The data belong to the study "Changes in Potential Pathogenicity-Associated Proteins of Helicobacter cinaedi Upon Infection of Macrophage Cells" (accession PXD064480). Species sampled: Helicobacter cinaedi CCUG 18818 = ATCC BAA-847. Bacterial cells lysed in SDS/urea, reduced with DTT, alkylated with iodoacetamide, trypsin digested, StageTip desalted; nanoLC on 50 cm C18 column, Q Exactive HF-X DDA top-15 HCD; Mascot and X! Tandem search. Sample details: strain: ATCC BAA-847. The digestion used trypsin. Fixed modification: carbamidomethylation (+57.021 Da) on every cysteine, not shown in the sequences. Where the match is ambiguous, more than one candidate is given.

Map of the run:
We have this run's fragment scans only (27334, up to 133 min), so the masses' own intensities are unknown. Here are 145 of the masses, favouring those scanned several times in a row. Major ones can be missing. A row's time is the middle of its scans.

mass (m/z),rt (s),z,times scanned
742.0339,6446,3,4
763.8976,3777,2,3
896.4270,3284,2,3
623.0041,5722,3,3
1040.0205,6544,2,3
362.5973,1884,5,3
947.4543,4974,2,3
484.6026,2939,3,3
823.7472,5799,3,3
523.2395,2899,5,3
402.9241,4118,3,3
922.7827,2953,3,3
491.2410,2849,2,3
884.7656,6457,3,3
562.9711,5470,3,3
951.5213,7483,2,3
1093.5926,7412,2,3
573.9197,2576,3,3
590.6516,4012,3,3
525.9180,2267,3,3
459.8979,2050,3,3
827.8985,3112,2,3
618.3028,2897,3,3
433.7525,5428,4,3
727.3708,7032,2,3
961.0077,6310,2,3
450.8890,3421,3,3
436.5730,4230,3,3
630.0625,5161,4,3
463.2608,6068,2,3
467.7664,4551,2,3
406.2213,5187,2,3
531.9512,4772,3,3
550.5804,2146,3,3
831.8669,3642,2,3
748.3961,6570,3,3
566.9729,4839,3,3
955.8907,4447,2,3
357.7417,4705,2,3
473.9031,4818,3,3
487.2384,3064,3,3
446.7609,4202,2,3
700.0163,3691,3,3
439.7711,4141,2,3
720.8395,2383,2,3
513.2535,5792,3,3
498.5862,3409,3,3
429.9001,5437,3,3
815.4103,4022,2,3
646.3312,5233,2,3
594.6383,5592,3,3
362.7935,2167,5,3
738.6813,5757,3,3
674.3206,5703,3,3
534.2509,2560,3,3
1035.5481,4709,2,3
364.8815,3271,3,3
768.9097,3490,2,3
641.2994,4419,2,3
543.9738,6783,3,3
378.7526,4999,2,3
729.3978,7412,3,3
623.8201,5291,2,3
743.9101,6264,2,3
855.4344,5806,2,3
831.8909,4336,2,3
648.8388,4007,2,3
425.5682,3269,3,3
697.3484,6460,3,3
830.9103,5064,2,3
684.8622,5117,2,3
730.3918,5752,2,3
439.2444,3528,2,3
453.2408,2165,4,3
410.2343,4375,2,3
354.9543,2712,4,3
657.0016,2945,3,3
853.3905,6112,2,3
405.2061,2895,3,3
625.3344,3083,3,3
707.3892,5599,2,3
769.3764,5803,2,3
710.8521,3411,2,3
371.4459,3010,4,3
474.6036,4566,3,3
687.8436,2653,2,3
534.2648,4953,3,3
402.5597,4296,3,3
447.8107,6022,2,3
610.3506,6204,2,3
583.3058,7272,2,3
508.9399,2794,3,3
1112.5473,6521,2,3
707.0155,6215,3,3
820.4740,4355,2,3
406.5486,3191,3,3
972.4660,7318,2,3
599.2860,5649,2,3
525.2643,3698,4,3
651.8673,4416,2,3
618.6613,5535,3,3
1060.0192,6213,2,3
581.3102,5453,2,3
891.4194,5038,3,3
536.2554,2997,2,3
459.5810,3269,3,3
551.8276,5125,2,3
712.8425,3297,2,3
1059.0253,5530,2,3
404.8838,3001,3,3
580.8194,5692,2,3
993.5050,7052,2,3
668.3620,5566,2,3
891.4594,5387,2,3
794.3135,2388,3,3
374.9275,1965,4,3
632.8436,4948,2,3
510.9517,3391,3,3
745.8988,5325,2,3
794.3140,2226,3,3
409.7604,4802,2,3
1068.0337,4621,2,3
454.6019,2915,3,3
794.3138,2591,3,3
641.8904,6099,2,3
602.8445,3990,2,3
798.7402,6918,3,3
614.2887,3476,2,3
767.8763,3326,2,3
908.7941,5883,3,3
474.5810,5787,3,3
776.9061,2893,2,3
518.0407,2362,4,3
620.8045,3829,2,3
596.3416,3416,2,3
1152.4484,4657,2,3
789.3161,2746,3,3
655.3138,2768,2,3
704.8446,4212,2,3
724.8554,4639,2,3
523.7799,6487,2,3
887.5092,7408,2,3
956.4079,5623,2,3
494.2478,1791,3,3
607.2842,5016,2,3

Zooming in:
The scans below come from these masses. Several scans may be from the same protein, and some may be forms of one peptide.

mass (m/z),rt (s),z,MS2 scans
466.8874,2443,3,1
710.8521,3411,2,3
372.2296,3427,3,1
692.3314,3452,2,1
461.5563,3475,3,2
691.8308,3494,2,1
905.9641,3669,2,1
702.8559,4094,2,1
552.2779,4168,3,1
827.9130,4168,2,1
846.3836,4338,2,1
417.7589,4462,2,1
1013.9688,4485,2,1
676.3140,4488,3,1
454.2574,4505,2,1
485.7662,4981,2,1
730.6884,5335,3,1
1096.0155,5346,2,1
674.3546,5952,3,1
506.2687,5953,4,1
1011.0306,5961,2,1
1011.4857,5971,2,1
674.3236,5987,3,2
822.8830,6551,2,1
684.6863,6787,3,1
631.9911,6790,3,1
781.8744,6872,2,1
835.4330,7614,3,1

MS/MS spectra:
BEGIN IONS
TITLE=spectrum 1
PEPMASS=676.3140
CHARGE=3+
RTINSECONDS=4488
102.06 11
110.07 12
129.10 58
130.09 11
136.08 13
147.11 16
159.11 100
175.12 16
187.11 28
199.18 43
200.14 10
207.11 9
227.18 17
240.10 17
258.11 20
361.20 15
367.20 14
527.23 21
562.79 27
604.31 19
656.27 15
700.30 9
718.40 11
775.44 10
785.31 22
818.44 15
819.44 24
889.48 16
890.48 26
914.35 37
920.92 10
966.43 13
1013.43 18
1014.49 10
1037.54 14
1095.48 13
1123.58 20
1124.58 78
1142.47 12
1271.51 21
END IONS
Best hit: SVEQIAKEEVEEECGYK (prob. 0.99)
Source protein: Nudix-type nucleoside diphosphatase, YffH/AdpP family (HCBAA847_1974, A0AAI8QHM8)
Fragment ions:
  147.11 y1
  367.20 y3
  527.23 y4
  656.27 y5
  785.31 y6
  914.35 y7
  1013.43 y8
  1142.47 y9
  1271.51 y10
  700.30 y11^2
  920.92 y15^2
  187.11 b2
  129.10 y1-H2O
  130.09 y1-NH3
  159.11 a2
  102.06 immonium E
  136.08 immonium Y
Likely co-fragmented peptide: IISFATLGEKDR (2+), giving y1 175.12, b2 227.18, y5 604.31, y7 818.44, y8 889.48, y10 1123.58

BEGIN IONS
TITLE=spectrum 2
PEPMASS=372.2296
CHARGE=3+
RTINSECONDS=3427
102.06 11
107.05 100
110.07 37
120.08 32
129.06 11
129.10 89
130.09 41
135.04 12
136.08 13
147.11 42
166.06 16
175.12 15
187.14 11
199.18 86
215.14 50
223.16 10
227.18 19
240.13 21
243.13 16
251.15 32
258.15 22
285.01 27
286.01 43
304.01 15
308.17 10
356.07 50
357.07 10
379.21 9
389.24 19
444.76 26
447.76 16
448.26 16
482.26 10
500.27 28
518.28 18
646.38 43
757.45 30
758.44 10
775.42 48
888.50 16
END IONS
Best hit: LILEKELEK (prob. 0.99)
Source protein: Acetyl-coenzyme A carboxylase carboxyl transferase subunit alpha (accA, A0AAI8MML1)
Fragment ions:
  147.11 y1
  389.24 y3
  518.28 y4
  646.38 y5
  775.42 y6
  888.50 y7
  444.76 y7^2
  227.18 b2
  129.10 y1-H2O
  130.09 y1-NH3
  258.15 y2-H2O
  500.27 y4-H2O
  379.21 y6-H2O^2
  199.18 a2
  102.06 immonium E

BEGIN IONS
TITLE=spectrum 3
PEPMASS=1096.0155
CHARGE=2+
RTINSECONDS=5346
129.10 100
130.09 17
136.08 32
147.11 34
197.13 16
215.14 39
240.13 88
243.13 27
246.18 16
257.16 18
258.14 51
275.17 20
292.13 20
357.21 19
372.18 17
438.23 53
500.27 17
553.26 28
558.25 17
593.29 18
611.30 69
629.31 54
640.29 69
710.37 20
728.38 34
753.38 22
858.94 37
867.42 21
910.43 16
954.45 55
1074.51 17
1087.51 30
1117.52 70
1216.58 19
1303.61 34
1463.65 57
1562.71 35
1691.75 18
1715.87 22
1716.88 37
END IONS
Best hit: ELEKEVCSVYSNISDYQK (prob. 0.99)
Source protein: Acetyl-coenzyme A carboxylase carboxyl transferase subunit alpha (accA, A0AAI8MML1)
Fragment ions:
  147.11 y1
  275.17 y2
  438.23 y3
  553.26 y4
  640.29 y5
  753.38 y6
  867.42 y7
  954.45 y8
  1117.52 y9
  1216.58 y10
  1303.61 y11
  1463.65 y12
  1562.71 y13
  1691.75 y14
  910.43 y15^2
  243.13 b2
  372.18 b3
  500.27 b4
  629.31 b5
  728.38 b6
  1074.51 b9
  129.10 y1-H2O
  130.09 y1-NH3
  257.16 y2-H2O
  258.14 y2-NH3
  611.30 b5-H2O
  710.37 b6-H2O
  215.14 a2
  1087.51 precursor-NH3^2
  292.13 YQ internal
  357.21 KEV internal
  136.08 immonium Y

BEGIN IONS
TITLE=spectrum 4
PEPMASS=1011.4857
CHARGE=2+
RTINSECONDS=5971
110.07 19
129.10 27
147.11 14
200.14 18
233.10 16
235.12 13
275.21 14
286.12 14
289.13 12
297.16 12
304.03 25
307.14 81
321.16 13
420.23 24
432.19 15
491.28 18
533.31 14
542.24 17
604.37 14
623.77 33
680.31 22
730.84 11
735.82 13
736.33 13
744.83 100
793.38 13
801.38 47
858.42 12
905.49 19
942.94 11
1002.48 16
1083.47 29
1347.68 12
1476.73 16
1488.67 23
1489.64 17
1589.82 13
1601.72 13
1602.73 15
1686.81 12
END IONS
Best hit: HPDRPYAMDYIELICK selected as M+1 (prob. 0.99)
Source protein: Acetyl-coenzyme A carboxylase carboxyl transferase subunit alpha (accA, A0AAI8MML1)
Fragment ions:
  147.11 y1
  307.14 y2
  420.23 y3
  533.31 y4
  235.12 b2
  1083.47 b9
  542.24 b9^2
  623.77 b10^2
  680.31 b11^2
  1488.67 b12
  744.83 b12^2
  1601.72 b13
  801.38 b13^2
  129.10 y1-H2O
  289.13 y2-H2O
  735.82 b12-H2O^2
  736.33 b12-NH3^2
  1002.48 precursor-NH3^2
  110.07 immonium H
  1602.73 b13 13C

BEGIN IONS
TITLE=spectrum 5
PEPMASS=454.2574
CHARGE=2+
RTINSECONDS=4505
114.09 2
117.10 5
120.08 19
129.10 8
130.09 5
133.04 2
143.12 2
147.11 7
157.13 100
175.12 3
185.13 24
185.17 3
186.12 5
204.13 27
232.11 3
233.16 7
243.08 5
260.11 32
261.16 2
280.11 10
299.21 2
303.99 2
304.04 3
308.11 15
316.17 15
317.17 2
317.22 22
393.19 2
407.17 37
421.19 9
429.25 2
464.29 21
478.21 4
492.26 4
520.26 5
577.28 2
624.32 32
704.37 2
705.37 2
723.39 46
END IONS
Best hit: AIVCFIGK (prob. 0.99)
Source protein: Acetyl-coenzyme A carboxylase carboxyl transferase subunit alpha (accA, A0AAI8MML1)
Fragment ions:
  147.11 y1
  204.13 y2
  317.22 y3
  464.29 y4
  624.32 y5
  723.39 y6
  185.13 b2
  129.10 y1-H2O
  130.09 y1-NH3
  186.12 y2-H2O
  299.21 y3-H2O
  157.13 a2
  232.11 VC-CO internal
  233.16 FI-CO internal
  260.11 VC internal
  261.16 FI internal
  280.11 CF-CO internal
  308.11 CF internal
  407.17 VCF internal
  421.19 CFI internal
  478.21 CFIG internal
  520.26 IVCF internal
  120.08 immonium F
  133.04 immonium C(cam)

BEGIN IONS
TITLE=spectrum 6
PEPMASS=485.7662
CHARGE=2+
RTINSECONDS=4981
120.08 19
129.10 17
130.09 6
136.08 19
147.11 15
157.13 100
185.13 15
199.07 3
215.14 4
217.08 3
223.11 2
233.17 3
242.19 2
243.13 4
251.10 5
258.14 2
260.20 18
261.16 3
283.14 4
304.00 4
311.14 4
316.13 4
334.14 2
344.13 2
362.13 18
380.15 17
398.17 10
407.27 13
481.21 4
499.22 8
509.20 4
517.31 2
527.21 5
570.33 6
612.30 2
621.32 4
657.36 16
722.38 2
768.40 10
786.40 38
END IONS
Best hit: AIESYFLK (prob. 0.99)
Source protein: Acetyl-coenzyme A carboxylase carboxyl transferase subunit alpha (accA, A0AAI8MML1)
Fragment ions:
  147.11 y1
  260.20 y2
  407.27 y3
  570.33 y4
  657.36 y5
  786.40 y6
  185.13 b2
  129.10 y1-H2O
  130.09 y1-NH3
  242.19 y2-H2O
  768.40 y6-H2O
  157.13 a2
  199.07 ES-H2O internal
  215.14 IE-CO internal
  217.08 ES internal
  223.11 SY-CO internal
  233.17 FL-CO internal
  243.13 IE internal
  251.10 SY internal
  261.16 FL internal
  283.14 YF-CO internal
  311.14 YF internal
  362.13 ESY-H2O internal
  380.15 ESY internal
  398.17 SYF internal
  527.21 ESYF internal
  120.08 immonium F
  136.08 immonium Y

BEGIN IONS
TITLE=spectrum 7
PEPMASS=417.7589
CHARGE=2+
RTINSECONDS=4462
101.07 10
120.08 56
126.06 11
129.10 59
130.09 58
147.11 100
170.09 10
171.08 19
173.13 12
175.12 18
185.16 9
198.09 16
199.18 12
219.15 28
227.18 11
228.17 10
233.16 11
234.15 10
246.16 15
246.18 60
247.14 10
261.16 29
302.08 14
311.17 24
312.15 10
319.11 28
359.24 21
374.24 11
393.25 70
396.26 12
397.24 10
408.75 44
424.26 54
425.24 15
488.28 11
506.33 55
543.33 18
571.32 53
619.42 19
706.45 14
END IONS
Best hit: QSLLFVK (prob. 0.99)
Source protein: Nudix-type nucleoside diphosphatase, YffH/AdpP family (HCBAA847_1974, A0AAI8QHM8)
Fragment ions:
  147.11 y1
  246.18 y2
  393.25 y3
  506.33 y4
  619.42 y5
  706.45 y6
  129.10 y1-H2O
  130.09 y1-NH3
  228.17 y2-H2O
  198.09 b2-H2O
  311.17 b3-H2O
  312.15 b3-NH3
  424.26 b4-H2O
  425.24 b4-NH3
  571.32 b5-H2O
  101.07 a1
  408.75 precursor-H2O^2
  199.18 LL-CO internal
  219.15 FV-CO internal
  227.18 LL internal
  233.16 LF-CO internal
  247.14 FV internal
  261.16 LF internal
  374.24 LLF internal
  120.08 immonium F

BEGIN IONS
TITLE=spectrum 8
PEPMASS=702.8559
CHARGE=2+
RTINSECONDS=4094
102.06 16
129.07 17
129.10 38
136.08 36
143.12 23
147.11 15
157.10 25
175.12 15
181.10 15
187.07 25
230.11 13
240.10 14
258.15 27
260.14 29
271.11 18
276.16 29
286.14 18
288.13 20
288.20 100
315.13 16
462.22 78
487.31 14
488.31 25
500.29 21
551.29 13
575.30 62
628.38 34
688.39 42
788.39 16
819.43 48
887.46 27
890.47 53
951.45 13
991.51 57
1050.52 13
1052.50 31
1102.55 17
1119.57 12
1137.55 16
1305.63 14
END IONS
Best hit: VGEQTAMIIGEEK (prob. 0.99)
Source protein: Acetyl-coenzyme A carboxylase carboxyl transferase subunit alpha (accA, A0AAI8MML1)
Fragment ions:
  147.11 y1
  276.16 y2
  462.22 y4
  575.30 y5
  688.39 y6
  819.43 y7
  890.47 y8
  991.51 y9
  1119.57 y10
  1305.63 y12
  157.10 b2
  286.14 b3
  1102.55 y10-NH3
  551.29 y10-H2O^2
  129.10 a2
  258.15 a3
  187.07 GE internal
  230.11 QT internal
  315.13 GEQ internal
  102.06 immonium E

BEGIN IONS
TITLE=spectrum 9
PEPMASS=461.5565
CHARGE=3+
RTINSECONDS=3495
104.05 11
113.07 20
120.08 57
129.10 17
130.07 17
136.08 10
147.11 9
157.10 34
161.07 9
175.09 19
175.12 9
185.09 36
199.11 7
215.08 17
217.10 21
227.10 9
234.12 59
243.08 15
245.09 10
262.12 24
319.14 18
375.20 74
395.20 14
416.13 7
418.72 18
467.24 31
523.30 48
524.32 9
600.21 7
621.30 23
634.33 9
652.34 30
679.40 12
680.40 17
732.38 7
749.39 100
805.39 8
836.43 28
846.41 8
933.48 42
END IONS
Best hit: NFGMPSPEGYRK (prob. 0.99)
Source protein: Acetyl-coenzyme A carboxylase carboxyl transferase subunit alpha (accA, A0AAI8MML1)
Fragment ions:
  147.11 y1
  523.30 y4
  652.34 y5
  749.39 y6
  375.20 y6^2
  836.43 y7
  418.72 y7^2
  933.48 y8
  467.24 y8^2
  262.12 b2
  319.14 b3
  129.10 y1-H2O
  634.33 y5-H2O
  245.09 b2-NH3
  234.12 a2
  157.10 PS-CO internal
  185.09 PS internal
  199.11 PE-CO internal
  227.10 PE internal
  104.05 immonium M
  120.08 immonium F
  136.08 immonium Y

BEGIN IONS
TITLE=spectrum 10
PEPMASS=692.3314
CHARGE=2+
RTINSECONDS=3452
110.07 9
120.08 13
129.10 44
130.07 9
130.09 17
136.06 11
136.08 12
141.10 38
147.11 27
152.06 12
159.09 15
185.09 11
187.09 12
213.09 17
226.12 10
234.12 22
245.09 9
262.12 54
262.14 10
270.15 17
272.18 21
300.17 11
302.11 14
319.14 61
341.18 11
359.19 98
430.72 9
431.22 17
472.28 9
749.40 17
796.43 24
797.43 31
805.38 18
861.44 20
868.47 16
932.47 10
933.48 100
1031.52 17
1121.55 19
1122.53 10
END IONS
Best hit: NFGMPSPEGYRK selected as M+1 (prob. 0.85)
Source protein: Acetyl-coenzyme A carboxylase carboxyl transferase subunit alpha (accA, A0AAI8MML1)
Fragment ions:
  147.11 y1
  749.40 y6
  933.48 y8
  1121.55 y10
  262.12 b2
  319.14 b3
  129.10 y1-H2O
  130.09 y1-NH3
  245.09 b2-NH3
  302.11 b3-NH3
  234.12 a2
  185.09 PS internal
  120.08 immonium F
  136.08 immonium Y

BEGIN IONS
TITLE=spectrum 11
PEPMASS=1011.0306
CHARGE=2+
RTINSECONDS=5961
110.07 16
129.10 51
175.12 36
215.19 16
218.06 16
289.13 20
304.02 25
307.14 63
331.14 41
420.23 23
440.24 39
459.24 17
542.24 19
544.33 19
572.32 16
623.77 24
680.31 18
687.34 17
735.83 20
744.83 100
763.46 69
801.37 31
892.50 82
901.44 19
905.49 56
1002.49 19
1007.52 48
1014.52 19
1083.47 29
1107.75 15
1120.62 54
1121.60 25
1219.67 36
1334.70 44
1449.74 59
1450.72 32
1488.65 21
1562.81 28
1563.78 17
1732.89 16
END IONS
Best hit: KCGLIDDVIDEPLIGAHR (prob. 0.99)
Source protein: Acetyl-coenzyme A carboxylase carboxyl transferase subunit alpha (accA, A0AAI8MML1)
Fragment ions:
  175.12 y1
  440.24 y4
  763.46 y7
  892.50 y8
  1007.52 y9
  1120.62 y10
  1219.67 y11
  1334.70 y12
  1449.74 y13
  1562.81 y14
  1732.89 y16
  289.13 b2
  459.24 b4
  572.32 b5
  687.34 b6
  901.44 b8
  1014.52 b9
  1450.72 b13-H2O
  1563.78 b14-H2O
  544.33 a5
  218.06 CG internal
  331.14 CGL internal
  110.07 immonium H

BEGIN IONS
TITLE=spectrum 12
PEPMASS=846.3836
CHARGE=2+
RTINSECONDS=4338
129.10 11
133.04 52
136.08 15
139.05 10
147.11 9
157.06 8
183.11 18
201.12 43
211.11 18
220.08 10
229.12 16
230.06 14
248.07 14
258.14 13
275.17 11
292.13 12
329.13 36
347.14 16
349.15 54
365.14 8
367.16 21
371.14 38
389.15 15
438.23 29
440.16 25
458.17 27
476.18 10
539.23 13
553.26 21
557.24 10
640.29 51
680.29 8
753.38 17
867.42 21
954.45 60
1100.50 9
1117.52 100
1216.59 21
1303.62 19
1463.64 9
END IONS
Compared with scan 3, the neutral mass is about 499.26 Da lighter. Recurring here: that scan's y5, y6, y7, y8, y9, y10, y11 and y12. Shifted by that mass: that scan's b6 to 229.12 (b2 here).
Best hit: EVCSVYSNISDYQK (prob. 0.99)
Source protein: Acetyl-coenzyme A carboxylase carboxyl transferase subunit alpha (accA, A0AAI8MML1)
Fragment ions:
  147.11 y1
  275.17 y2
  438.23 y3
  553.26 y4
  640.29 y5
  753.38 y6
  867.42 y7
  954.45 y8
  1117.52 y9
  1216.59 y10
  1303.62 y11
  1463.64 y12
  229.12 b2
  389.15 b3
  476.18 b4
  129.10 y1-H2O
  258.14 y2-NH3
  1100.50 y9-NH3
  211.11 b2-H2O
  371.14 b3-H2O
  458.17 b4-H2O
  557.24 b5-H2O
  201.12 a2
  220.08 CS-CO internal
  230.06 CS-H2O internal
  248.07 CS internal
  292.13 YQ internal
  329.13 VCS-H2O internal
  347.14 VCS internal
  365.14 YSN internal
  133.04 immonium C(cam)
  136.08 immonium Y

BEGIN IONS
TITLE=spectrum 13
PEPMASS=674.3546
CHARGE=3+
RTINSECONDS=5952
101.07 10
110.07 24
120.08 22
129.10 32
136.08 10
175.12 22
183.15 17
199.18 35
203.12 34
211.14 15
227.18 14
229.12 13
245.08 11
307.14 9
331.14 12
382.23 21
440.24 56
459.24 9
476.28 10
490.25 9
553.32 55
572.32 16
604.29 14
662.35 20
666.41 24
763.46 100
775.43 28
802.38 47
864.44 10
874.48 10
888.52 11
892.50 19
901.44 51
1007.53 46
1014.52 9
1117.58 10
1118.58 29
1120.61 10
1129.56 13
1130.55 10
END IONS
The same neutral mass as scan 11, in a different charge state and at about the same time. Shared peaks include that scan's b8, b9, y1, y4, y7, y8, y9 and y10.
Best hit: KCGLIDDVIDEPLIGAHR (prob. 0.99)
Source protein: Acetyl-coenzyme A carboxylase carboxyl transferase subunit alpha (accA, A0AAI8MML1)
Fragment ions:
  175.12 y1
  440.24 y4
  553.32 y5
  666.41 y6
  763.46 y7
  382.23 y7^2
  892.50 y8
  1007.53 y9
  1120.61 y10
  459.24 b4
  572.32 b5
  802.38 b7
  901.44 b8
  1014.52 b9
  1129.56 b10
  874.48 y8-H2O
  183.15 PL-CO internal
  199.18 LI-CO internal
  211.14 PL internal
  227.18 LI internal
  229.12 ID internal
  245.08 DE internal
  331.14 CGL internal
  110.07 immonium H

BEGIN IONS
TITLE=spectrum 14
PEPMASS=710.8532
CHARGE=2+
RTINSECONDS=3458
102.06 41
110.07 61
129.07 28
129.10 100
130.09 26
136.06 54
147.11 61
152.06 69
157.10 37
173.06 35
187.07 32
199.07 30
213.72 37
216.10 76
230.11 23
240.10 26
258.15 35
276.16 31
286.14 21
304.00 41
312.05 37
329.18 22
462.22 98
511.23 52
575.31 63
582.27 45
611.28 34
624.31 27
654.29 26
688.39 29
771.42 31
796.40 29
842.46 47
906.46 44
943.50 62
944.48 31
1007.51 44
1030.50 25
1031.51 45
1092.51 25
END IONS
Against scan 8, this peptide measures about 15.99 Da heavier. Shared peaks include scan 8's b2, b3, y1, y2, y4, y5 and y6. Shifted by that mass: scan 8's y8 to 906.46, y9 to 1007.51.
Best hit: VGEQTAM[+15.9949]IIGEEK (prob. 0.99)
Source protein: Acetyl-coenzyme A carboxylase carboxyl transferase subunit alpha (accA, A0AAI8MML1)
Fragment ions:
  147.11 y1
  276.16 y2
  462.22 y4
  575.31 y5
  688.39 y6
  906.46 y8
  1007.51 y9
  157.10 b2
  286.14 b3
  130.09 y1-NH3
  771.42 y7-CH4SO
  842.46 y8-CH4SO
  943.50 y9-CH4SO
  129.10 a2
  258.15 a3
  102.06 immonium E

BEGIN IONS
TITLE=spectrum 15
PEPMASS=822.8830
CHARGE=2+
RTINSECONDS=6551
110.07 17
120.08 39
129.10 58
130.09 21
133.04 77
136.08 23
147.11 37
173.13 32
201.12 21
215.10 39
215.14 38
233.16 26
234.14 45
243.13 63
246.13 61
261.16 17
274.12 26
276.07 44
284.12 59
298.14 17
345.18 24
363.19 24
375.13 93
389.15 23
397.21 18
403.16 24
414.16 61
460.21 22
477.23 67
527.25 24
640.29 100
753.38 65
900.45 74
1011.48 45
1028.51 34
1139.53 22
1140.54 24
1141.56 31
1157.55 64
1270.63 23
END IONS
Best hit: VDCLEQFLYNESK (prob. 0.99)
Source protein: Nudix-type nucleoside diphosphatase, YffH/AdpP family (HCBAA847_1974, A0AAI8QHM8)
Fragment ions:
  147.11 y1
  234.14 y2
  363.19 y3
  477.23 y4
  640.29 y5
  753.38 y6
  900.45 y7
  1028.51 y8
  1157.55 y9
  1270.63 y10
  215.10 b2
  375.13 b3
  129.10 y1-H2O
  130.09 y1-NH3
  345.18 y3-H2O
  460.21 y4-NH3
  1011.48 y8-NH3
  1139.53 y9-H2O
  215.14 LE-CO internal
  233.16 FL-CO internal
  243.13 LE internal
  246.13 CL-CO internal
  261.16 FL internal
  274.12 CL internal
  276.07 DC internal
  389.15 DCL internal
  403.16 CLE internal
  120.08 immonium F
  133.04 immonium C(cam)
  136.08 immonium Y
  1140.54 y9-H2O 13C

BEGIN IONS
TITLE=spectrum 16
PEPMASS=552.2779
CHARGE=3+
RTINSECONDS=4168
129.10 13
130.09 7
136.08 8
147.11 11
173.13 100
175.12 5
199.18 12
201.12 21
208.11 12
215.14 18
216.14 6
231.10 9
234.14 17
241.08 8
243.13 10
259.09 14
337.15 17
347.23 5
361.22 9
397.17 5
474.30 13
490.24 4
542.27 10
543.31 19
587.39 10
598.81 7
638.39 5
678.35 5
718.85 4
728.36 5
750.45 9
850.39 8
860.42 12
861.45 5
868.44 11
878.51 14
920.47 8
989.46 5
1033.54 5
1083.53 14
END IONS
Best hit: SLEELSQDDKYLSK (prob. 0.99)
Source protein: Acetyl-coenzyme A carboxylase carboxyl transferase subunit alpha (accA, A0AAI8MML1)
Fragment ions:
  147.11 y1
  234.14 y2
  347.23 y3
  638.39 y5
  868.44 y7
  1083.53 y9
  542.27 y9^2
  598.81 y10^2
  201.12 b2
  129.10 y1-H2O
  130.09 y1-NH3
  490.24 y8-NH3^2
  718.85 y12-H2O^2
  173.13 a2
  215.14 LE-CO internal
  231.10 EE-CO internal
  241.08 EE-H2O internal
  243.13 LE internal
  259.09 EE internal
  136.08 immonium Y
  216.14 LE-CO internal 13C

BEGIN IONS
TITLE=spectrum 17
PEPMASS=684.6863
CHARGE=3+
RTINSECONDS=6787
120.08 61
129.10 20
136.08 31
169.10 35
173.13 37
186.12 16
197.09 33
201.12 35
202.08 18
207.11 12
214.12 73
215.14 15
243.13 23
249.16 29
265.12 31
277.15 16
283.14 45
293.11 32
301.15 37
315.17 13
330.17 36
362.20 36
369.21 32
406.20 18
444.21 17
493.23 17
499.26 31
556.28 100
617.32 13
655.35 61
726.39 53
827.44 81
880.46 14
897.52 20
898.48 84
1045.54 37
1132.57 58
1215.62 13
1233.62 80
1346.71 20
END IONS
Best hit: VNSLEYITSFATAVGHSGAK (prob. 0.99)
Source protein: Nudix-type nucleoside diphosphatase, YffH/AdpP family (HCBAA847_1974, A0AAI8QHM8)
Fragment ions:
  362.20 y4
  499.26 y5
  556.28 y6
  655.35 y7
  726.39 y8
  827.44 y9
  898.48 y10
  1045.54 y11
  1132.57 y12
  1233.62 y13
  617.32 y13^2
  1346.71 y14
  214.12 b2
  301.15 b3
  129.10 y1-H2O
  201.12 y2-NH3
  880.46 y10-H2O
  1215.62 y13-H2O
  197.09 b2-NH3
  283.14 b3-H2O
  186.12 a2
  202.08 NS internal
  215.14 IT internal
  243.13 LE internal
  249.16 YI-CO internal
  265.12 EY-CO internal
  277.15 YI internal
  293.11 EY internal
  315.17 NSL internal
  330.17 SLE internal
  406.20 LEY internal
  444.21 NSLE internal
  493.23 SLEY internal
  120.08 immonium F
  136.08 immonium Y

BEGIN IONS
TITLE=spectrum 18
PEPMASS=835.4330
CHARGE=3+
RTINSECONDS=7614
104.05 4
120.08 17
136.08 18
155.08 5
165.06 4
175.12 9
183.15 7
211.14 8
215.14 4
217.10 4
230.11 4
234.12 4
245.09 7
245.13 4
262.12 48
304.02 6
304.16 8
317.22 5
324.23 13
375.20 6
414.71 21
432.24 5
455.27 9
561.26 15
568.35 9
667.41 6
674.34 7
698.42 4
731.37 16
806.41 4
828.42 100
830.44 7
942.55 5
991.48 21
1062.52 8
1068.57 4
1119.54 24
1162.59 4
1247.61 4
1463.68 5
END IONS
Best hit: FNIPILMLVDTQGAYPGLGAEER (prob. 0.99)
Source protein: Acetyl-coenzyme A carboxylase carboxyl transferase subunit alpha (accA, A0AAI8MML1)
Fragment ions:
  175.12 y1
  304.16 y2
  561.26 y5
  674.34 y6
  731.37 y7
  828.42 y8
  414.71 y8^2
  991.48 y9
  1062.52 y10
  1119.54 y11
  1247.61 y12
  1463.68 y14
  262.12 b2
  375.20 b3
  698.42 b6
  942.55 b8
  245.09 b2-NH3
  234.12 a2
  155.08 PG internal
  183.15 IP-CO internal
  211.14 IP internal
  230.11 TQ internal
  245.13 LM internal
  324.23 IPI internal
  455.27 PILM internal
  568.35 PILML internal
  104.05 immonium M
  120.08 immonium F
  136.08 immonium Y

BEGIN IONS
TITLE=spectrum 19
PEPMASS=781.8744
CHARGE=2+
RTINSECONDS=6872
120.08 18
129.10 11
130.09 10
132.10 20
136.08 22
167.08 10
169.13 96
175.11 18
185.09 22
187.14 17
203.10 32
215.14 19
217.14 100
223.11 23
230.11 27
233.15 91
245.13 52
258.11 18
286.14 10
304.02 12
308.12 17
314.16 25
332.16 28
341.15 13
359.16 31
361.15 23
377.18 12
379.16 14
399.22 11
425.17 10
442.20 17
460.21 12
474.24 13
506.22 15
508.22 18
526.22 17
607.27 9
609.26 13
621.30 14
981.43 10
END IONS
Best hit: LMSYGAFTQETTTL (prob. 0.90)
Source protein: Acetyl-coenzyme A carboxylase carboxyl transferase subunit alpha (accA, A0AAI8MML1)
Fragment ions:
  132.10 y1
  233.15 y2
  245.13 b2
  332.16 b3
  215.14 y2-H2O
  314.16 b3-H2O
  981.43 b9-H2O
  217.14 a2
  175.11 TT-CO internal
  185.09 TT-H2O internal
  203.10 TT internal
  230.11 TQ internal
  258.11 QE internal
  308.12 SYG internal
  341.15 TQE-H2O internal
  359.16 TQE internal
  377.18 FTQ internal
  379.16 SYGA internal
  460.21 TQET internal
  506.22 FTQE internal
  120.08 immonium F
  136.08 immonium Y

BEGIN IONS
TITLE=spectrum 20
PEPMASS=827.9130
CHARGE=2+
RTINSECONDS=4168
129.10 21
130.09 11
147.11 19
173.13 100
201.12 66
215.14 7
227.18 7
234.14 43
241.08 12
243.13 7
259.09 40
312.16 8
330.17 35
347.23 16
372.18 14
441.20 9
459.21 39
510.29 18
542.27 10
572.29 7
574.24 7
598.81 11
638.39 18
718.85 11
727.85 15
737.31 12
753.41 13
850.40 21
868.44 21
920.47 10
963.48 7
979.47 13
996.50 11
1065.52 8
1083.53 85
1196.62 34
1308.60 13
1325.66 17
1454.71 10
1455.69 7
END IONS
The same neutral mass as scan 16, in a different charge state and at about the same time. The peaks in common include that scan's y1, y2, y3, y5, y7, y9, y9^2 and y10^2.
Best hit: SLEELSQDDKYLSK (prob. 0.99)
Source protein: Acetyl-coenzyme A carboxylase carboxyl transferase subunit alpha (accA, A0AAI8MML1)
Fragment ions:
  147.11 y1
  234.14 y2
  347.23 y3
  510.29 y4
  638.39 y5
  753.41 y6
  868.44 y7
  996.50 y8
  1083.53 y9
  542.27 y9^2
  1196.62 y10
  598.81 y10^2
  1325.66 y11
  1454.71 y12
  727.85 y12^2
  201.12 b2
  330.17 b3
  459.21 b4
  572.29 b5
  1308.60 b11
  129.10 y1-H2O
  130.09 y1-NH3
  979.47 y8-NH3
  1065.52 y9-H2O
  718.85 y12-H2O^2
  312.16 b3-H2O
  441.20 b4-H2O
  173.13 a2
  215.14 LE-CO internal
  241.08 EE-H2O internal
  243.13 LE internal
  259.09 EE internal
  372.18 LEE internal

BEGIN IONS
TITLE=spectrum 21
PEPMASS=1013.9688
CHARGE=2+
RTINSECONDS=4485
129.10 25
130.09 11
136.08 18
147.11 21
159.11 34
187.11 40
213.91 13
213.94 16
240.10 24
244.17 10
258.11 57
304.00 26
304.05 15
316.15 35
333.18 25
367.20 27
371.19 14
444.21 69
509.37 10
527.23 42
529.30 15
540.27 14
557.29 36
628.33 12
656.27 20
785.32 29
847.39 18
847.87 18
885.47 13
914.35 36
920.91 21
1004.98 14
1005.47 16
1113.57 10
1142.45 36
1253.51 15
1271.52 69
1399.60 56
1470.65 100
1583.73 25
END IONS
The same neutral mass as scan 1, at another charge and at about the same time. The peaks in common include that scan's y3, y4, y5, y6, y7, y9, y10 and y15^2.
Best hit: SVEQIAKEEVEEECGYK (prob. 0.99)
Source protein: Nudix-type nucleoside diphosphatase, YffH/AdpP family (HCBAA847_1974, A0AAI8QHM8)
Fragment ions:
  147.11 y1
  367.20 y3
  527.23 y4
  656.27 y5
  785.32 y6
  914.35 y7
  1142.45 y9
  1271.52 y10
  1399.60 y11
  1470.65 y12
  1583.73 y13
  920.91 y15^2
  187.11 b2
  316.15 b3
  444.21 b4
  557.29 b5
  628.33 b6
  885.47 b8
  1113.57 b10
  129.10 y1-H2O
  130.09 y1-NH3
  1253.51 y10-H2O
  847.39 y14-H2O^2
  847.87 y14-NH3^2
  540.27 b5-NH3
  159.11 a2
  529.30 a5
  1005.47 precursor-NH3^2
  240.10 EQ-H2O internal
  258.11 EQ internal
  371.19 EQI internal
  136.08 immonium Y

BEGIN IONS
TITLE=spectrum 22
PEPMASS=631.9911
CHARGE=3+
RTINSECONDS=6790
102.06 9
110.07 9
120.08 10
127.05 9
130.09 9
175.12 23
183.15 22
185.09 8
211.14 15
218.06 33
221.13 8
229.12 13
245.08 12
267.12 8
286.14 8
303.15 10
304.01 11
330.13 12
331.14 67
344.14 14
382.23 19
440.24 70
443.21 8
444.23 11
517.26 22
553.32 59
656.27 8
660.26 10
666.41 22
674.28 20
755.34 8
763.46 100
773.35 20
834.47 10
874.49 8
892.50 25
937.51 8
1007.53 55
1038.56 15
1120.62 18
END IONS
Best hit: CGLIDDVIDEPLIGAHR selected as M+1 (prob. 0.99)
Source protein: Acetyl-coenzyme A carboxylase carboxyl transferase subunit alpha (accA, A0AAI8MML1)
Fragment ions:
  175.12 y1
  440.24 y4
  553.32 y5
  666.41 y6
  763.46 y7
  382.23 y7^2
  892.50 y8
  1007.53 y9
  1120.62 y10
  218.06 b2
  331.14 b3
  444.23 b4
  674.28 b6
  773.35 b7
  874.49 y8-H2O
  656.27 b6-H2O
  755.34 b7-H2O
  303.15 a3
  183.15 PL-CO internal
  211.14 PL internal
  229.12 ID internal
  245.08 DE internal
  330.13 DDV internal
  344.14 IDD internal
  443.21 IDDV internal
  102.06 immonium E
  110.07 immonium H

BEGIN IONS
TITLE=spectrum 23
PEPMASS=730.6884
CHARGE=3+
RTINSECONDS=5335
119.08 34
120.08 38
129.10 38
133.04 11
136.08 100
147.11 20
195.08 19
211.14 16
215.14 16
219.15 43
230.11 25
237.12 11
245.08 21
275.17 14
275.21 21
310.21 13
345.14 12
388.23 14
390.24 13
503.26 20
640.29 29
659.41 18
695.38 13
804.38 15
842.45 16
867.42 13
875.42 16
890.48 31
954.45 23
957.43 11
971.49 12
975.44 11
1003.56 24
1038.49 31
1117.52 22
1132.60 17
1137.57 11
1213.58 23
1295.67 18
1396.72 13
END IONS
Best hit: TQDEVGYTYELCAGLVDKK selected as M+1 (prob. 0.99)
Source protein: Nudix-type nucleoside diphosphatase, YffH/AdpP family (HCBAA847_1974, A0AAI8QHM8)
Fragment ions:
  147.11 y1
  275.21 y2
  390.24 y3
  659.41 y6
  890.48 y8
  1003.56 y9
  1132.60 y10
  1295.67 y11
  1396.72 y12
  230.11 b2
  345.14 b3
  129.10 y1-H2O
  133.04 immonium C(cam)
  136.08 immonium Y

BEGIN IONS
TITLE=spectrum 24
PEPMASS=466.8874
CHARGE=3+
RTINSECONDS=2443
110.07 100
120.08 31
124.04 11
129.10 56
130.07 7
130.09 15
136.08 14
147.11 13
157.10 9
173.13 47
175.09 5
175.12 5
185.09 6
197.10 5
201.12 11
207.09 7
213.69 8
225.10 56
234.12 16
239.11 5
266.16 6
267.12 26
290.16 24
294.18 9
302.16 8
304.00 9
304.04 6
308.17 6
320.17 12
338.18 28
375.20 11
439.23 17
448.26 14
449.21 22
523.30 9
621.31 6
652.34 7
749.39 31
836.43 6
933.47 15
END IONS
Compared with scan 9, the neutral mass is about 15.99 Da heavier. Shared peaks include that scan's y1, y4, y5, y6, y6^2, y7 and y8.
Best hit: NFGM[+15.9949]PSPEGYRK (prob. 0.99)
Source protein: Acetyl-coenzyme A carboxylase carboxyl transferase subunit alpha (accA, A0AAI8MML1)
Fragment ions:
  147.11 y1
  523.30 y4
  652.34 y5
  749.39 y6
  375.20 y6^2
  836.43 y7
  933.47 y8
  129.10 y1-H2O
  130.09 y1-NH3
  448.26 y3-H2O
  234.12 a2
  120.08 immonium F
  136.08 immonium Y

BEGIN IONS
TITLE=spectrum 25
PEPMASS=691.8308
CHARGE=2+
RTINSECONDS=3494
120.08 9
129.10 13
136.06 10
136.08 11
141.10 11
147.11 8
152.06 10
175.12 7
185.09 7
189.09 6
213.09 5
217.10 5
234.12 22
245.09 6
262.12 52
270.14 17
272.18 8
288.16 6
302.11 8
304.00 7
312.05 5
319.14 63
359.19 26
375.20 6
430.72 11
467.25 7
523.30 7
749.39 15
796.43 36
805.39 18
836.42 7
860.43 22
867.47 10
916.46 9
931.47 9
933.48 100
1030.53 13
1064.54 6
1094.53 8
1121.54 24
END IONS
Same neutral mass as scan 9, in a different charge state and at about the same time. Recurring here: that scan's b3, y1, y4, y6, y6^2, y7, y8 and y8^2.
Best hit: NFGMPSPEGYRK (prob. 0.99)
Source protein: Acetyl-coenzyme A carboxylase carboxyl transferase subunit alpha (accA, A0AAI8MML1)
Fragment ions:
  147.11 y1
  523.30 y4
  749.39 y6
  375.20 y6^2
  836.42 y7
  933.48 y8
  467.25 y8^2
  1121.54 y10
  262.12 b2
  319.14 b3
  129.10 y1-H2O
  916.46 y8-NH3
  245.09 b2-NH3
  302.11 b3-NH3
  234.12 a2
  185.09 PS internal
  120.08 immonium F
  136.08 immonium Y

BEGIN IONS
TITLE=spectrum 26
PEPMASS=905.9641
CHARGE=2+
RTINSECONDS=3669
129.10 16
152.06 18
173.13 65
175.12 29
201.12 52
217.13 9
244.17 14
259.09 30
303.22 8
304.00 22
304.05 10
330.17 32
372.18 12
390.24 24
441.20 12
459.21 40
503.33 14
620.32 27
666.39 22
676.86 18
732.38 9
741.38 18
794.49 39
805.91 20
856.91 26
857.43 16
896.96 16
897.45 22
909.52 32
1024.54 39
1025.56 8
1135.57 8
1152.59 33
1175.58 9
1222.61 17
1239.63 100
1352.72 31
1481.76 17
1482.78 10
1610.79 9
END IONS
Relative to scan 16, this peptide measures about 156.10 Da heavier. Shared peaks include that scan's b2. Shifted by that mass: that scan's y1 to 303.22 (y2 here), y2 to 390.24 (y3 here), y3 to 503.33 (y4 here), y5 to 794.49 (y6 here), y7 to 1024.54 (y8 here).
Best hit: SLEELSQDDKYLSKR (prob. 0.99)
Source protein: Acetyl-coenzyme A carboxylase carboxyl transferase subunit alpha (accA, A0AAI8MML1)
Fragment ions:
  175.12 y1
  303.22 y2
  390.24 y3
  503.33 y4
  666.39 y5
  794.49 y6
  909.52 y7
  1024.54 y8
  1152.59 y9
  1239.63 y10
  620.32 y10^2
  1352.72 y11
  676.86 y11^2
  1481.76 y12
  741.38 y12^2
  1610.79 y13
  805.91 y13^2
  201.12 b2
  330.17 b3
  459.21 b4
  1135.57 y9-NH3
  1222.61 y10-NH3
  732.38 y12-H2O^2
  441.20 b4-H2O
  173.13 a2
  896.96 precursor-H2O^2
  897.45 precursor-NH3^2
  259.09 EE internal
  372.18 LEE internal

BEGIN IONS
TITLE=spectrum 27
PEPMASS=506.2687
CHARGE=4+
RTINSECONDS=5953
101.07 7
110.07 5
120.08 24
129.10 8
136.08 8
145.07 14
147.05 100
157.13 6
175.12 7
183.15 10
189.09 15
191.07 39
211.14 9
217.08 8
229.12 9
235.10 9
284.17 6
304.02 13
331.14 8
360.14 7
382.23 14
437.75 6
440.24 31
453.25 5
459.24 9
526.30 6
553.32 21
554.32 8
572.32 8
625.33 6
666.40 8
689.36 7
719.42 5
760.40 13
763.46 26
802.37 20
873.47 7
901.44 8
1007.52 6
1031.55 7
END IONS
Best hit: KCGLIDDVIDEPLIGAHR selected as M+1 (prob. 0.99)
Source protein: Acetyl-coenzyme A carboxylase carboxyl transferase subunit alpha (accA, A0AAI8MML1)
Fragment ions:
  175.12 y1
  440.24 y4
  553.32 y5
  666.40 y6
  763.46 y7
  382.23 y7^2
  1007.52 y9
  145.07 b2^2
  459.24 b4
  572.32 b5
  802.37 b7
  901.44 b8
  437.75 y8-H2O^2
  554.32 b5-H2O
  331.14 CGL internal
  110.07 immonium H

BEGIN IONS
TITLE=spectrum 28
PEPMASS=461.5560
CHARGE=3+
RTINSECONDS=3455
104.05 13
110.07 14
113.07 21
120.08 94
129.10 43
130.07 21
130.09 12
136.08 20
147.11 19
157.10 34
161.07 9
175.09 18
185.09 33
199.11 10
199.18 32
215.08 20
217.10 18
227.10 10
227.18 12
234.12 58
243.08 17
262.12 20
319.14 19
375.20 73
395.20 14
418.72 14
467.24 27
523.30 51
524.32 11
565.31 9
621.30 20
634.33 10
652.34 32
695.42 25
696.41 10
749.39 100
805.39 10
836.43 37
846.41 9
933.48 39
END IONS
The same neutral mass as scan 25, in a different charge state. Shared peaks include scan 25's b3, y1, y4, y6, y6^2, y7, y8 and y8^2.
Best hit: NFGMPSPEGYRK (prob. 0.99)
Source protein: Acetyl-coenzyme A carboxylase carboxyl transferase subunit alpha (accA, A0AAI8MML1)
Fragment ions:
  147.11 y1
  523.30 y4
  652.34 y5
  749.39 y6
  375.20 y6^2
  836.43 y7
  418.72 y7^2
  933.48 y8
  467.24 y8^2
  262.12 b2
  319.14 b3
  129.10 y1-H2O
  130.09 y1-NH3
  634.33 y5-H2O
  234.12 a2
  157.10 PS-CO internal
  185.09 PS internal
  199.11 PE-CO internal
  227.10 PE internal
  104.05 immonium M
  120.08 immonium F
  136.08 immonium Y

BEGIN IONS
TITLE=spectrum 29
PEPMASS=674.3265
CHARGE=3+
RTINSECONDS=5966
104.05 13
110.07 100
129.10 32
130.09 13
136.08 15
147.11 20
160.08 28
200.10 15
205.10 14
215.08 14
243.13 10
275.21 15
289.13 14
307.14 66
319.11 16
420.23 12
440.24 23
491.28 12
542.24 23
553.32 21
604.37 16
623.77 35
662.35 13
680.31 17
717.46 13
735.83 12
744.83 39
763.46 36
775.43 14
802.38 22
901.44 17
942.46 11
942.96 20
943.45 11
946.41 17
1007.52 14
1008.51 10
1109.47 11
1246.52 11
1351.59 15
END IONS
Best hit: HPDRPYAMDYIELICK (prob. 0.99)
Source protein: Acetyl-coenzyme A carboxylase carboxyl transferase subunit alpha (accA, A0AAI8MML1)
Fragment ions:
  147.11 y1
  307.14 y2
  420.23 y3
  662.35 y5
  942.46 y15^2
  542.24 b9^2
  1246.52 b10
  623.77 b10^2
  680.31 b11^2
  744.83 b12^2
  129.10 y1-H2O
  130.09 y1-NH3
  735.83 b12-H2O^2
  243.13 IE internal
  104.05 immonium M
  110.07 immonium H
  136.08 immonium Y
  942.96 y15^2 13C
Likely co-fragmented peptide: KCGLIDDVIDEPLIGAHR (3+), giving b2 289.13, y4 440.24, y5 553.32, y7 763.46, b7 802.38, b8 901.44, y9 1007.52

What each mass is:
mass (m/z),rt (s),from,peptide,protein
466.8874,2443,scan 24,NFGM[+15.9949]PSPEGYRK,accA
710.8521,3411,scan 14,VGEQTAM[+15.9949]IIGEEK,accA
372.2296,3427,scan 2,LILEKELEK,accA
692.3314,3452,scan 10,NFGMPSPEGYRK selected as M+1,accA
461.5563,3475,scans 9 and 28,NFGMPSPEGYRK,accA
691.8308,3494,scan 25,NFGMPSPEGYRK,accA
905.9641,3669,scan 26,SLEELSQDDKYLSKR,accA
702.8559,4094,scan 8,VGEQTAMIIGEEK,accA
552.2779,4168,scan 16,SLEELSQDDKYLSK,accA
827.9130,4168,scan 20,SLEELSQDDKYLSK,accA
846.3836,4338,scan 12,EVCSVYSNISDYQK,accA
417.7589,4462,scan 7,QSLLFVK,"Nudix-type nucleoside diphosphatase, YffH/AdpP family (A0AAI8QHM8)"
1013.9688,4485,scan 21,SVEQIAKEEVEEECGYK,"Nudix-type nucleoside diphosphatase, YffH/AdpP family (A0AAI8QHM8)"
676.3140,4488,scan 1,SVEQIAKEEVEEECGYK,"Nudix-type nucleoside diphosphatase, YffH/AdpP family (A0AAI8QHM8)"
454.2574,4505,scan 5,AIVCFIGK,accA
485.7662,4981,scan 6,AIESYFLK,accA
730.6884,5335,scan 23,TQDEVGYTYELCAGLVDKK selected as M+1,"Nudix-type nucleoside diphosphatase, YffH/AdpP family (A0AAI8QHM8)"
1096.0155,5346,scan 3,ELEKEVCSVYSNISDYQK,accA
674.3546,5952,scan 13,KCGLIDDVIDEPLIGAHR,accA
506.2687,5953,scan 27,KCGLIDDVIDEPLIGAHR selected as M+1,accA
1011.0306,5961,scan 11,KCGLIDDVIDEPLIGAHR,accA
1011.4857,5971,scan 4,HPDRPYAMDYIELICK selected as M+1,accA
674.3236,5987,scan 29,HPDRPYAMDYIELICK,accA
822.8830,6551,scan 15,VDCLEQFLYNESK,"Nudix-type nucleoside diphosphatase, YffH/AdpP family (A0AAI8QHM8)"
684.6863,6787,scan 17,VNSLEYITSFATAVGHSGAK,"Nudix-type nucleoside diphosphatase, YffH/AdpP family (A0AAI8QHM8)"
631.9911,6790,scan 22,CGLIDDVIDEPLIGAHR selected as M+1,accA
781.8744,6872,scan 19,LMSYGAFTQETTTL,accA
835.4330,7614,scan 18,FNIPILMLVDTQGAYPGLGAEER,accA

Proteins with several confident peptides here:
- Scans 1, 7, 15, 17, 21 and 23: 5 peptides of Nudix-type nucleoside diphosphatase, YffH/AdpP family (HCBAA847_1974, A0AAI8QHM8). These scans cover residues 54-60, 84-102, 105-141 and 173-185 of its 207 residues.
- Scans 2, 3, 4, 5, 6, 8, 9, 10, 11, 12, 13, 14, 16, 18, 19, 20, 22, 24, 25, 26, 27, 28 and 29: 14 peptides of Acetyl-coenzyme A carboxylase carboxyl transferase subunit alpha (accA, A0AAI8MML1). These scans cover residues 31-53, 59-74, 90-110, 121-132, 143-165, 250-267, 275-297 and 301-314 of its 314 residues.